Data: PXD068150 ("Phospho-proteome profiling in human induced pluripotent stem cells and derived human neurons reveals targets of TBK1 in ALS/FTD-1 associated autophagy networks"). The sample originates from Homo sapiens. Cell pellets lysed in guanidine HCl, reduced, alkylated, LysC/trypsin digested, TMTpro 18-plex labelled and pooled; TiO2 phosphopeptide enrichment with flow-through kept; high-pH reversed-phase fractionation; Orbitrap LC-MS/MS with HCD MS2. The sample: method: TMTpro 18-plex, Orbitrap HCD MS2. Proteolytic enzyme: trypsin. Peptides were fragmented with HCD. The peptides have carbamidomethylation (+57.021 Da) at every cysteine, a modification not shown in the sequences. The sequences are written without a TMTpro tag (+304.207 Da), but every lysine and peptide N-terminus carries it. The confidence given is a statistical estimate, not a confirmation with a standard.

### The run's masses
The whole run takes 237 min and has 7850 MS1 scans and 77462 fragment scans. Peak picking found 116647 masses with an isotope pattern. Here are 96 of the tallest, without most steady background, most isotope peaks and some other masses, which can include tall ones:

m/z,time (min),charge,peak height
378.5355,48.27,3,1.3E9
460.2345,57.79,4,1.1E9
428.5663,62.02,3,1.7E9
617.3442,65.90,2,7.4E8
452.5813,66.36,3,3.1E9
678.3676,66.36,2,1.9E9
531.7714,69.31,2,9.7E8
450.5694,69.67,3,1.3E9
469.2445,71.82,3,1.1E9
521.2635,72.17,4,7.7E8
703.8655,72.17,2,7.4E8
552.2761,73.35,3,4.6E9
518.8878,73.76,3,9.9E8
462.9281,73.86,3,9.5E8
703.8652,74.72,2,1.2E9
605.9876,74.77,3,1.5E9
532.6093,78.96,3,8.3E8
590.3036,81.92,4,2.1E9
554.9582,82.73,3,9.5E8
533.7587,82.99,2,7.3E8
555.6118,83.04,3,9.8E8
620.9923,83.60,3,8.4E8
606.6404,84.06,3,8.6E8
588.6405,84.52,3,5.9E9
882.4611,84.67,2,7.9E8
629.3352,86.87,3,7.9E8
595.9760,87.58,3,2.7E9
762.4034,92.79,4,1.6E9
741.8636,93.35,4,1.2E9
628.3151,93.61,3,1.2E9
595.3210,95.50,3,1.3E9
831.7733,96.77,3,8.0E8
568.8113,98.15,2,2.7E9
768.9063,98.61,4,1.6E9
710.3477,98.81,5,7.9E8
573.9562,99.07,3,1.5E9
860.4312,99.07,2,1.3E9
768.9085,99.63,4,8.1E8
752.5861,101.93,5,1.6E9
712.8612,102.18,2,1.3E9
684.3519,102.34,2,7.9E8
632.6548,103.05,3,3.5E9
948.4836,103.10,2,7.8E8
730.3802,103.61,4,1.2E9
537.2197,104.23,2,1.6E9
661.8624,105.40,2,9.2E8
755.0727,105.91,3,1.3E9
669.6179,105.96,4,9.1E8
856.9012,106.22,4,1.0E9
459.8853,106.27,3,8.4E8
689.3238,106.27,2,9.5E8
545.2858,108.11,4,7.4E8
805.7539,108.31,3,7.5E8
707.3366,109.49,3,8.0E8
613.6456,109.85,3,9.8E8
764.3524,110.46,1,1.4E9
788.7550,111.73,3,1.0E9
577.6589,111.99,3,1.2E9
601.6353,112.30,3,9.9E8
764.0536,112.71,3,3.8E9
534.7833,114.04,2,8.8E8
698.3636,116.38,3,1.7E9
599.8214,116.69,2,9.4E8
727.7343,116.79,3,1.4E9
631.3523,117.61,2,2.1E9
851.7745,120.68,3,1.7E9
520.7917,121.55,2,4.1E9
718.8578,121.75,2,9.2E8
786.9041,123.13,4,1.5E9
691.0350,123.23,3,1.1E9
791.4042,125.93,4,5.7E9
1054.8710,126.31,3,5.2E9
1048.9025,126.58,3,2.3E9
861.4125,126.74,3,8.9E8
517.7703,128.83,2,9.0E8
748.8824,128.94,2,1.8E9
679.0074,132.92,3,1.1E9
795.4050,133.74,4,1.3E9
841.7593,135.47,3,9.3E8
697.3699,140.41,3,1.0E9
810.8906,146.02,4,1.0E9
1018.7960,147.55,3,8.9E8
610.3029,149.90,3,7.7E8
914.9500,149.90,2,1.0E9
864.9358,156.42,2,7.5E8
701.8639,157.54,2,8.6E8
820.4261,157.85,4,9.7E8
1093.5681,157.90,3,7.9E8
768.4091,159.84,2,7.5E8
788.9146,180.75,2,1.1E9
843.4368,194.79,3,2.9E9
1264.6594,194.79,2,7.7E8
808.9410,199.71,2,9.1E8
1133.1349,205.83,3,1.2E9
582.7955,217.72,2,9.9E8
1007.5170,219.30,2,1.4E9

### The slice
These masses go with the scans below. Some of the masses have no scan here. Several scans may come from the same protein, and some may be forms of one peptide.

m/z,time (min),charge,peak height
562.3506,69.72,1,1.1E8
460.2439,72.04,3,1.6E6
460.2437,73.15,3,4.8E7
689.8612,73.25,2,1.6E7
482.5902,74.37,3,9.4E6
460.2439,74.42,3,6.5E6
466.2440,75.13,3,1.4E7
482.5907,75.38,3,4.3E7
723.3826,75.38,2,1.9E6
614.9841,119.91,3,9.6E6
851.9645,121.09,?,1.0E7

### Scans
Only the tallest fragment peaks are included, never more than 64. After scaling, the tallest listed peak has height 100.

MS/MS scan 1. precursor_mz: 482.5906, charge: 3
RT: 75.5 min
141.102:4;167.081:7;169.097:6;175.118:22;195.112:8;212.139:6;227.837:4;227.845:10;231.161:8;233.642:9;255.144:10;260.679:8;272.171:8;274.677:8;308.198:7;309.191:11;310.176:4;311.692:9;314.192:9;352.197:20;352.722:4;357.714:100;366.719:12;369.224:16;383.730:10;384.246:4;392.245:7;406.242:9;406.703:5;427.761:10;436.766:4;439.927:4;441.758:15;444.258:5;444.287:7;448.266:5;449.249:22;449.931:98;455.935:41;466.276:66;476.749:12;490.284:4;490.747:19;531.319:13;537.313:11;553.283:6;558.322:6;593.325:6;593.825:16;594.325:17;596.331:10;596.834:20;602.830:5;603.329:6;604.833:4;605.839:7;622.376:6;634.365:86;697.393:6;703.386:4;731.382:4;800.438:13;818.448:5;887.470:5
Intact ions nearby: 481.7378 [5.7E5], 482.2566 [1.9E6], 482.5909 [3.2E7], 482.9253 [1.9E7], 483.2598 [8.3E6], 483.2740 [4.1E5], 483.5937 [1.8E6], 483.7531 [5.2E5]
Best hit: RSPS[Phospho]PAPPPR (probable, 95%); else RS[Phospho]PSPAPPPR (outside chance, 5%)
Too few site-determining ions to place the modification firmly.
Peak annotations for the first candidate:
  141.10 int. PA-CO
  169.10 int. PA
  175.12 y1
  195.11 int. PP
  231.16 b1++
  233.64 y4++
  255.14 y2-NH3
  272.17 y2
  274.68 b2++
  352.20 y3-NH3
  357.71 b4-H3PO4++
  369.22 y3
  406.24 b5-H3PO4++
  406.70 b4++
  441.76 b6-H3PO4++
  448.27 y4-H2O
  449.25 y4-NH3
  449.93 prec-H3PO4+++
  466.28 y4
  490.28 b7-H3PO4++
  490.75 b6++
  531.32 b2-NH3
  537.31 y5
  634.37 y6
  703.39 y7-H3PO4
  800.44 y8-H3PO4
  887.47 y9-H3PO4

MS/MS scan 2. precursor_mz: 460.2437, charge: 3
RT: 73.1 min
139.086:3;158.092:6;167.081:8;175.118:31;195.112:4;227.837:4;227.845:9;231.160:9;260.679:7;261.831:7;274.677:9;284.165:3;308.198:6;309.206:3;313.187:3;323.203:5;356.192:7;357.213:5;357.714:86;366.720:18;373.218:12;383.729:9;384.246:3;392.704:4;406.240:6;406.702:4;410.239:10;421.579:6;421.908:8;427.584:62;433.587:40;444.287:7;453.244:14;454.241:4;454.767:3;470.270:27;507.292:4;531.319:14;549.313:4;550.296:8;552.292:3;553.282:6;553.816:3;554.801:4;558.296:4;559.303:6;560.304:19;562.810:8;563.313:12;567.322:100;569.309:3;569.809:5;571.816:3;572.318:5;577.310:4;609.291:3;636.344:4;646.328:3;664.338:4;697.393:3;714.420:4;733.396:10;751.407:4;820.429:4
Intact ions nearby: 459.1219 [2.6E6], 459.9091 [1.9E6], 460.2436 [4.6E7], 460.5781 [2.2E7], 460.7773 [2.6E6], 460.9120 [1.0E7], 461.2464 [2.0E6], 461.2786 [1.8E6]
Best hit: RSPS[Phospho]PPPTR (secure, 99%)
Peak annotations:
  158.09 y1-NH3
  175.12 y1
  195.11 int. PP
  231.16 b1++
  274.68 b2++
  284.17 y5++
  323.20 b3++
  356.19 y3-NH3
  357.71 b4-H3PO4++
  373.22 y3
  406.24 b5-H3PO4++
  406.70 b4++
  427.58 prec-H3PO4+++
  453.24 y4-NH3
  454.24 prec-H2O+++
  454.77 b6-H3PO4++
  470.27 y4
  531.32 b2-NH3
  549.31 y5-H2O
  550.30 y5-NH3
  553.82 b8-H3PO4++
  567.32 y5
  636.34 y6-H3PO4
  714.42 b4-H3PO4
  733.40 y7-H3PO4
  820.43 y8-H3PO4

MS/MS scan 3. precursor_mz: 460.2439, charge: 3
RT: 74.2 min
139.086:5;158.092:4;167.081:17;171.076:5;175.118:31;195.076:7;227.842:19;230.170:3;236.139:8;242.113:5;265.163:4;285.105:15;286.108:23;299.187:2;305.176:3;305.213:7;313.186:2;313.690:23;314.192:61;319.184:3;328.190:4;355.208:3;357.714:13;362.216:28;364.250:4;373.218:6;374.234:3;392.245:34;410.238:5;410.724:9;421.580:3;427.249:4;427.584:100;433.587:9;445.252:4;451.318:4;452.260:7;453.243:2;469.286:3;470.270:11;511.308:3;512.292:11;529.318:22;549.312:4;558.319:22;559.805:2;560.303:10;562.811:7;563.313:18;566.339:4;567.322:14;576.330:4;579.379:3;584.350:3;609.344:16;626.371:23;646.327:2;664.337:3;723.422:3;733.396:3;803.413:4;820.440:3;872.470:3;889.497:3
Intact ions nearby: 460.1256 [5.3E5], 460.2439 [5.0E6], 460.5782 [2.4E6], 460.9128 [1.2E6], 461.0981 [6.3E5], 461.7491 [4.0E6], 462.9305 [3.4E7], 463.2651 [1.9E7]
Best hit: SPS[Phospho]PPPTRR (secure, 99%)
Peak annotations:
  158.09 y1-NH3
  175.12 y1
  265.16 y4++
  305.18 y5-NH3++
  305.21 whole tag
  313.69 y5++
  314.19 y2-NH3
  355.21 int. PTR
  362.22 y6++
  364.25 a1
  392.25 b1
  427.58 prec-H3PO4+++
  445.25 y8-H3PO4++
  452.26 int. PPTR
  511.31 y4-H2O
  512.29 y4-NH3
  529.32 y4
  549.31 int. PPPTR
  558.32 b3-H3PO4
  609.34 y5-NH3
  626.37 y5
  723.42 y6
  889.50 y8-H3PO4

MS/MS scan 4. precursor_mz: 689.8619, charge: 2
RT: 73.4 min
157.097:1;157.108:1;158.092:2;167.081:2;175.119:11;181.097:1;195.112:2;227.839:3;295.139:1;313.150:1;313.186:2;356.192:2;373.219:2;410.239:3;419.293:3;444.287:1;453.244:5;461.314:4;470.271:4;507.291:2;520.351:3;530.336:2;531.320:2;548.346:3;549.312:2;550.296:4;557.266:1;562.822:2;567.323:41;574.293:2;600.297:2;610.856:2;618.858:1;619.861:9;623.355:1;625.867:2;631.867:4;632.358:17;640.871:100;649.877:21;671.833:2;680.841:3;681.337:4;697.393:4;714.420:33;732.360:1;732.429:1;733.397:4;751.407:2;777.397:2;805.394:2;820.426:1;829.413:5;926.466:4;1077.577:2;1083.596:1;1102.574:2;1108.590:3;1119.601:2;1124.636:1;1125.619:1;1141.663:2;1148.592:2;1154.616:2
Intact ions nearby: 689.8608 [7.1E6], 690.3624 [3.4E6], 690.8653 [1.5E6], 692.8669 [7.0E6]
Same neutral mass as scan 2, in a different charge state and at about the same time. Shared peaks include scan 2's y1, y3, y4 and y5.
Best hit: RSPS[Phospho]PPPTR (secure, 98%)
Peak annotations:
  157.11 y1-H2O
  158.09 y1-NH3
  175.12 y1
  195.11 int. PP
  356.19 y3-NH3
  373.22 y3
  453.24 y4-NH3
  461.31 b1
  470.27 y4
  520.35 a2
  530.34 b2-H2O
  531.32 b2-NH3
  548.35 b2
  549.31 y5-H2O
  550.30 y5-NH3
  567.32 y5
  640.87 prec-H3PO4++
  714.42 b4-H3PO4
  733.40 y7-H3PO4
  820.43 y8-H3PO4

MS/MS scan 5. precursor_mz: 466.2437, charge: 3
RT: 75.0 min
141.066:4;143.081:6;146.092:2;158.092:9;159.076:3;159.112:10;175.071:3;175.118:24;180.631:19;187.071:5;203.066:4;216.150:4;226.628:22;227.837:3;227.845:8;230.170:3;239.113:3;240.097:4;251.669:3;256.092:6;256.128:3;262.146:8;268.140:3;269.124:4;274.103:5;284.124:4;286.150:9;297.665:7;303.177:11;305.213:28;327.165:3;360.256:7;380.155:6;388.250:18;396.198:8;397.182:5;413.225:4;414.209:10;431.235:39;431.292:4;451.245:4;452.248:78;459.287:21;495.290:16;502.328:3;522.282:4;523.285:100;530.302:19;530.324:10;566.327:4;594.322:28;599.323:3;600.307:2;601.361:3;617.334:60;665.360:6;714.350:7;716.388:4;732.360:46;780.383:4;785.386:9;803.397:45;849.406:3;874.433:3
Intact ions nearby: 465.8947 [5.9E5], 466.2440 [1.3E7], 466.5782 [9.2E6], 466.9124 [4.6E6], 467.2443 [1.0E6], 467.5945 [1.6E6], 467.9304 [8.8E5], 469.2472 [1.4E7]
Best hit: M[Oxidation]AAADSVQQR (secure, 99%)
Peak annotations:
  143.08 int. AA
  158.09 y1-NH3
  159.08 int. AD-CO
  175.07 int. DS-CO
  175.12 y1
  187.07 int. AD
  203.07 int. DS
  256.09 int. ADS-H2O
  274.10 int. ADS
  286.15 y2-NH3
  303.18 y2
  305.21 whole tag
  413.23 y3-H2O
  414.21 y3-NH3
  431.24 y3
  452.25 b1
  459.29 b2-CH4SO
  495.29 a2
  523.29 b2
  530.30 y4
  530.32 b3-CH4SO
  566.33 a3
  594.32 b3
  599.32 y5-H2O
  600.31 y5-NH3
  601.36 b4-CH4SO
  617.33 y5
  665.36 b4
  714.35 y6-H2O
  716.39 b5-CH4SO
  732.36 y6
  780.38 b5
  785.39 y7-H2O
  803.40 y7
  849.41 b6-H2O
  874.43 y8

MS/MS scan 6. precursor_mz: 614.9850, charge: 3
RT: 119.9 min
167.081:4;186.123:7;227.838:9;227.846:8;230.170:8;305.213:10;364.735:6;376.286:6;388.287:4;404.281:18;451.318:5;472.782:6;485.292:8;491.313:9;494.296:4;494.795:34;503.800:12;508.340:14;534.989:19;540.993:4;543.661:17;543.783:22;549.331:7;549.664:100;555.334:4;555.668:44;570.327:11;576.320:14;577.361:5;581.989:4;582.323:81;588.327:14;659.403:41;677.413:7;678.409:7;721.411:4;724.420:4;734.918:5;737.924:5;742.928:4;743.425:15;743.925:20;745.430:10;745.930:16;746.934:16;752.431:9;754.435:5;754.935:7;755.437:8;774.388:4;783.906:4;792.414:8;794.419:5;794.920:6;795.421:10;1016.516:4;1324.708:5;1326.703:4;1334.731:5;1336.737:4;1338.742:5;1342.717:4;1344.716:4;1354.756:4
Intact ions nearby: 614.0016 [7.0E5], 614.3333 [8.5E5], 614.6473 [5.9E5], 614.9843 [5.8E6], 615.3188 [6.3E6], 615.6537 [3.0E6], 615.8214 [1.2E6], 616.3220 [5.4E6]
Best hit: VSVS[Phospho]PGRTS[Phospho]GK (favoured, 80%); else VSVS[Phospho]PGRT[Phospho]SGK (outside chance, 15%)
Too few site-determining ions to place the modification firmly.
Peak annotations for the first candidate:
  305.21 whole tag
  376.29 a1
  404.28 b1
  451.32 y1
  485.29 b7-H3PO4++
  491.31 b2
  494.80 y7-H3PO4++
  508.34 y2
  543.78 y7++
  577.36 y3-H3PO4
  582.32 prec-H3PO4+++
  659.40 b4-H3PO4
  678.41 y4-H3PO4

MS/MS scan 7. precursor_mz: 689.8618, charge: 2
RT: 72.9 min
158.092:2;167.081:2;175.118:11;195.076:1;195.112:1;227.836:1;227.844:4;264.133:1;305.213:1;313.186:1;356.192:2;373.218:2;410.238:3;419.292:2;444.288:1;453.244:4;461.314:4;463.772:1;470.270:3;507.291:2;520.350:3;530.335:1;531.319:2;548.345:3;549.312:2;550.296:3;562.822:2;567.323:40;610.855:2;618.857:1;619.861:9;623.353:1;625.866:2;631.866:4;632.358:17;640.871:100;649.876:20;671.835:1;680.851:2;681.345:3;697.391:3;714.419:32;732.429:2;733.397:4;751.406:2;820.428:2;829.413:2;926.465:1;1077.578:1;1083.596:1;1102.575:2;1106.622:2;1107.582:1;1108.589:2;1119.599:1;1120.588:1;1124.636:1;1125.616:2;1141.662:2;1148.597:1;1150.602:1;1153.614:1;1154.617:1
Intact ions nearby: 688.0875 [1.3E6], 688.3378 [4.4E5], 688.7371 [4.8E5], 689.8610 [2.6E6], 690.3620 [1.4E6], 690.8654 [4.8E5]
The same precursor as scan 4. Recurring here: that scan's b1, b2, y1, y3, y4 and y5.
Best hit: RSPS[Phospho]PPPTR (secure, 98%)
Peak annotations:
  158.09 y1-NH3
  175.12 y1
  195.11 int. PP
  305.21 whole tag
  356.19 y3-NH3
  373.22 y3
  453.24 y4-NH3
  461.31 b1
  470.27 y4
  520.35 a2
  530.34 b2-H2O
  531.32 b2-NH3
  548.35 b2
  549.31 y5-H2O
  550.30 y5-NH3
  567.32 y5
  640.87 prec-H3PO4++
  680.85 prec-H2O++
  681.35 prec-NH3++
  714.42 b4-H3PO4
  733.40 y7-H3PO4
  820.43 y8-H3PO4
  1106.62 b8-H3PO4

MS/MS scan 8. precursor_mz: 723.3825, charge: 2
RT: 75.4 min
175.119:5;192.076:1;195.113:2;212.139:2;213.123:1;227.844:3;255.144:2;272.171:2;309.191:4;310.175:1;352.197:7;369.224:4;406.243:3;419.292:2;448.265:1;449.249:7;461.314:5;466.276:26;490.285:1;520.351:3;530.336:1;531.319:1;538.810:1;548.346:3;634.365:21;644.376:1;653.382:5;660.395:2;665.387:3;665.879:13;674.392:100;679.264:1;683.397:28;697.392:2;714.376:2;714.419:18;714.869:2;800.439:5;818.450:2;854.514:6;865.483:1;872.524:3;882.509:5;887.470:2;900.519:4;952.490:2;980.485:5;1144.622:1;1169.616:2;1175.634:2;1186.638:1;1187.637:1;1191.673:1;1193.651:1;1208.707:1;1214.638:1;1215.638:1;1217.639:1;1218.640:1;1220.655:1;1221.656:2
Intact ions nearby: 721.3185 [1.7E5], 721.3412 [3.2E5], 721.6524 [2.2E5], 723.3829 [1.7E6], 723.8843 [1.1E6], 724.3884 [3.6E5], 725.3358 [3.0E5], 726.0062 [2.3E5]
The same neutral mass as scan 1, at another charge and at about the same time. Shared peaks include scan 1's y1, y2, y3, y4 and y6.
Best hit: RSPS[Phospho]PAPPPR (favoured, 80%); else RS[Phospho]PSPAPPPR (outside chance, 20%)
Too few site-determining ions to place the modification firmly.
Peak annotations for the first candidate:
  175.12 y1
  195.11 int. PP
  255.14 y2-NH3
  272.17 y2
  352.20 y3-NH3
  369.22 y3
  406.24 b5-H3PO4++
  448.27 y4-H2O
  449.25 y4-NH3
  461.31 b1
  466.28 y4
  490.29 b7-H3PO4++
  520.35 a2
  530.34 b2-H2O
  531.32 b2-NH3
  538.81 b8-H3PO4++
  548.35 b2
  634.37 y6
  674.39 prec-H3PO4++
  714.38 prec-H2O++
  714.42 b4-H3PO4
  714.87 prec-NH3++
  800.44 y8-H3PO4
  882.51 b6-H3PO4
  887.47 y9-H3PO4
  952.49 a6
  980.49 b6

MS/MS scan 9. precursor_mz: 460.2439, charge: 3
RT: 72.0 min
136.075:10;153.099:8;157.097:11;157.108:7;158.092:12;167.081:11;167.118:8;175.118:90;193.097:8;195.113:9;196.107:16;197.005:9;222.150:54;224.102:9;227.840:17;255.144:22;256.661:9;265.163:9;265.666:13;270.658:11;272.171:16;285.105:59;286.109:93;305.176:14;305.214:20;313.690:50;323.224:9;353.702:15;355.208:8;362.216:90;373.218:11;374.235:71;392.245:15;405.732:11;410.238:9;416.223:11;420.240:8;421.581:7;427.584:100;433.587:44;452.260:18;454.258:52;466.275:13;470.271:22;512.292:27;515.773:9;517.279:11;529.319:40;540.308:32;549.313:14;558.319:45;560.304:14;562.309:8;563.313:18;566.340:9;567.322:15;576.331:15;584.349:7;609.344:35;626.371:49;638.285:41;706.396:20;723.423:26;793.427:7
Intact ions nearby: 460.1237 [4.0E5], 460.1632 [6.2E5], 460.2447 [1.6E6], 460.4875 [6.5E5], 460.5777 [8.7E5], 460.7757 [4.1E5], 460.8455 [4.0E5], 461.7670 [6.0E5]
Same precursor as scan 3, but 2 min earlier. A modification may sit on another residue here, which would move the fragments between the two sites. The peaks in common include that scan's y1, y4, y4++, y5, y5++, y6 and y6++.
Best hit: S[Phospho]PSPPPTRR (secure, 98%)
Peak annotations:
  157.11 y1-H2O
  158.09 y1-NH3
  167.12 int. PP-CO
  175.12 y1
  195.11 int. PP
  265.16 y4++
  305.18 y5-NH3++
  305.21 whole tag
  313.69 y5++
  353.70 y6-NH3++
  355.21 int. PTR
  362.22 y6++
  405.73 y7++
  427.58 prec-H3PO4+++
  452.26 int. PPTR
  454.26 y8++
  512.29 y4-NH3
  529.32 y4
  549.31 int. PPPTR
  558.32 b3-H3PO4
  609.34 y5-NH3
  626.37 y5
  638.29 b3-H2O
  706.40 y6-NH3
  723.42 y6
  793.43 y7-NH3

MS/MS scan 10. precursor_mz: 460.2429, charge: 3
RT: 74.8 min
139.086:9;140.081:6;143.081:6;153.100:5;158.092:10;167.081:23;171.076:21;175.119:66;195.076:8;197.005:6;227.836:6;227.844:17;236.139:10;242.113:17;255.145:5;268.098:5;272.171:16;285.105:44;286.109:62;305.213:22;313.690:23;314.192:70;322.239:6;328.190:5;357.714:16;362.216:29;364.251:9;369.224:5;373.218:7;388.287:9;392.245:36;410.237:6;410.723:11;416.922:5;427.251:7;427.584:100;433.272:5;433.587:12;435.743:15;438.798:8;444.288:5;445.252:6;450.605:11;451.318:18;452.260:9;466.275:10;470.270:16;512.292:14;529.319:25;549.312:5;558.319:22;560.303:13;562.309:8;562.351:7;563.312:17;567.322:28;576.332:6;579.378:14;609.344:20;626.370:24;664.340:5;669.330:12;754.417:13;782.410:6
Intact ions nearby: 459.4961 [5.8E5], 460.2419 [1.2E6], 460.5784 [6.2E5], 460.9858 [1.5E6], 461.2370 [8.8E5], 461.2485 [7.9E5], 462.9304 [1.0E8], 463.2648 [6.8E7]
The same precursor as scan 3. The peaks in common include scan 3's b1, y1, y4, y5, y5++ and y6++.
Best hit: SPS[Phospho]PPPTRR (secure, 98%)
Peak annotations:
  158.09 y1-NH3
  175.12 y1
  305.21 whole tag
  313.69 y5++
  314.19 y2-NH3
  362.22 y6++
  364.25 a1
  392.25 b1
  427.58 prec-H3PO4+++
  445.25 y8-H3PO4++
  452.26 int. PPTR
  512.29 y4-NH3
  529.32 y4
  549.31 int. PPPTR
  558.32 b3-H3PO4
  609.34 y5-NH3
  626.37 y5

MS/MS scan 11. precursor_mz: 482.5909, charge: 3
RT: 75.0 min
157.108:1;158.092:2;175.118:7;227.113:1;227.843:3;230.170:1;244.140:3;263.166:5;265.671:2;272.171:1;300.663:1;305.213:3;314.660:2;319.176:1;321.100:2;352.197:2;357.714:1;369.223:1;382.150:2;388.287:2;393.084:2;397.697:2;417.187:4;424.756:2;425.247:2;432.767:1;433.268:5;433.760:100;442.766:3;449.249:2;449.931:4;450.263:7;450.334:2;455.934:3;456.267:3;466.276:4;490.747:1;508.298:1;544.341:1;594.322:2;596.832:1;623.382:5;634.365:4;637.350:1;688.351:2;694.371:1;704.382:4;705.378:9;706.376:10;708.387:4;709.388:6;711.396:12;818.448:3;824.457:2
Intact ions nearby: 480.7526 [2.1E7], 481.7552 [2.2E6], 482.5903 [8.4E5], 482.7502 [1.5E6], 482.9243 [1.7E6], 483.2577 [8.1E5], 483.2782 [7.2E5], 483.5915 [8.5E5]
The same precursor as scan 1. A modification may sit on another residue here, which would move the fragments between the two sites. The peaks in common include that scan's b6++, y1, y2, y3, y4 and y6.
Best hit: RS[Phospho]PSPAPPPR (secure, 99%)
Peak annotations:
  157.11 y1-H2O
  158.09 y1-NH3
  175.12 y1
  265.67 b2-H3PO4++
  272.17 y2
  305.21 whole tag
  314.66 b2++
  352.20 y3-NH3
  357.71 b4-H3PO4++
  369.22 y3
  397.70 b4-H2O++
  449.25 y4-NH3
  449.93 prec-H3PO4+++
  466.28 y4
  490.75 b6++
  634.37 y6
  818.45 y8

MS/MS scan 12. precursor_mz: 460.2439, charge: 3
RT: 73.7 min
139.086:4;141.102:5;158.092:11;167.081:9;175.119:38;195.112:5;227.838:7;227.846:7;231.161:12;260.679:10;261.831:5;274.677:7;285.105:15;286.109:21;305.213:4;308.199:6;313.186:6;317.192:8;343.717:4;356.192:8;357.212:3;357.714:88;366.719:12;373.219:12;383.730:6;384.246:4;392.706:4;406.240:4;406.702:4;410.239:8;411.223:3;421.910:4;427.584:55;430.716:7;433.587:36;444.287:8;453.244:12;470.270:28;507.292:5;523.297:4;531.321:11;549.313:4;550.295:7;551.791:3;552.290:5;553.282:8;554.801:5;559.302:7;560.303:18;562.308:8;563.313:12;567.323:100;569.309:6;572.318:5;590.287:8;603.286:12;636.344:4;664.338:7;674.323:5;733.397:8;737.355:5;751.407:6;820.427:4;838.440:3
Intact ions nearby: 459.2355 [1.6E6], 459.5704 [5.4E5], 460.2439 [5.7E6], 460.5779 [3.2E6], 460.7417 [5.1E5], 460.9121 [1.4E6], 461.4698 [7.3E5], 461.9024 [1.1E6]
The same precursor as scan 2. Recurring here: that scan's b1++, b2++, b4++, y1, y3, y4 and y5.
Best hit: RSPS[Phospho]PPPTR (secure, 98%)
Peak annotations:
  158.09 y1-NH3
  175.12 y1
  195.11 int. PP
  231.16 b1++
  274.68 b2++
  305.21 whole tag
  356.19 y3-NH3
  357.71 b4-H3PO4++
  373.22 y3
  406.24 b5-H3PO4++
  406.70 b4++
  427.58 prec-H3PO4+++
  453.24 y4-NH3
  470.27 y4
  531.32 b2-NH3
  549.31 y5-H2O
  550.30 y5-NH3
  567.32 y5
  636.34 y6-H3PO4
  733.40 y7-H3PO4
  820.43 y8-H3PO4

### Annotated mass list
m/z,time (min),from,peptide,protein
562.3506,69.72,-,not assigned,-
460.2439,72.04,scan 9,S[Phospho]PSPPPTRR,SRRM1
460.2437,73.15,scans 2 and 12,RSPS[Phospho]PPPTR,SRRM1
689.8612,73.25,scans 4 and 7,RSPS[Phospho]PPPTR,SRRM1
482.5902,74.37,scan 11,RS[Phospho]PSPAPPPR,SRRM1
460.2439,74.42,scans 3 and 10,SPS[Phospho]PPPTRR,SRRM1
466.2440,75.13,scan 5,M[Oxidation]AAADSVQQR,SRRM1
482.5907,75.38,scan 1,RSPS[Phospho]PAPPPR (site uncertain),SRRM1
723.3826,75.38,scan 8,RSPS[Phospho]PAPPPR (site uncertain),SRRM1
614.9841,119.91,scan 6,VSVS[Phospho]PGRTS[Phospho]GK (site uncertain),SRRM1
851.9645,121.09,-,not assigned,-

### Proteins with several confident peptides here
- Scans 1, 2, 3, 4, 5, 6, 7, 8, 9, 10, 11 and 12: 5 peptides of Serine/arginine repetitive matrix protein 1 (SRRM1, Q8IYB3). These scans cover residues 428-438, 473-482, 548-557 and 559-568 of its 904 residues.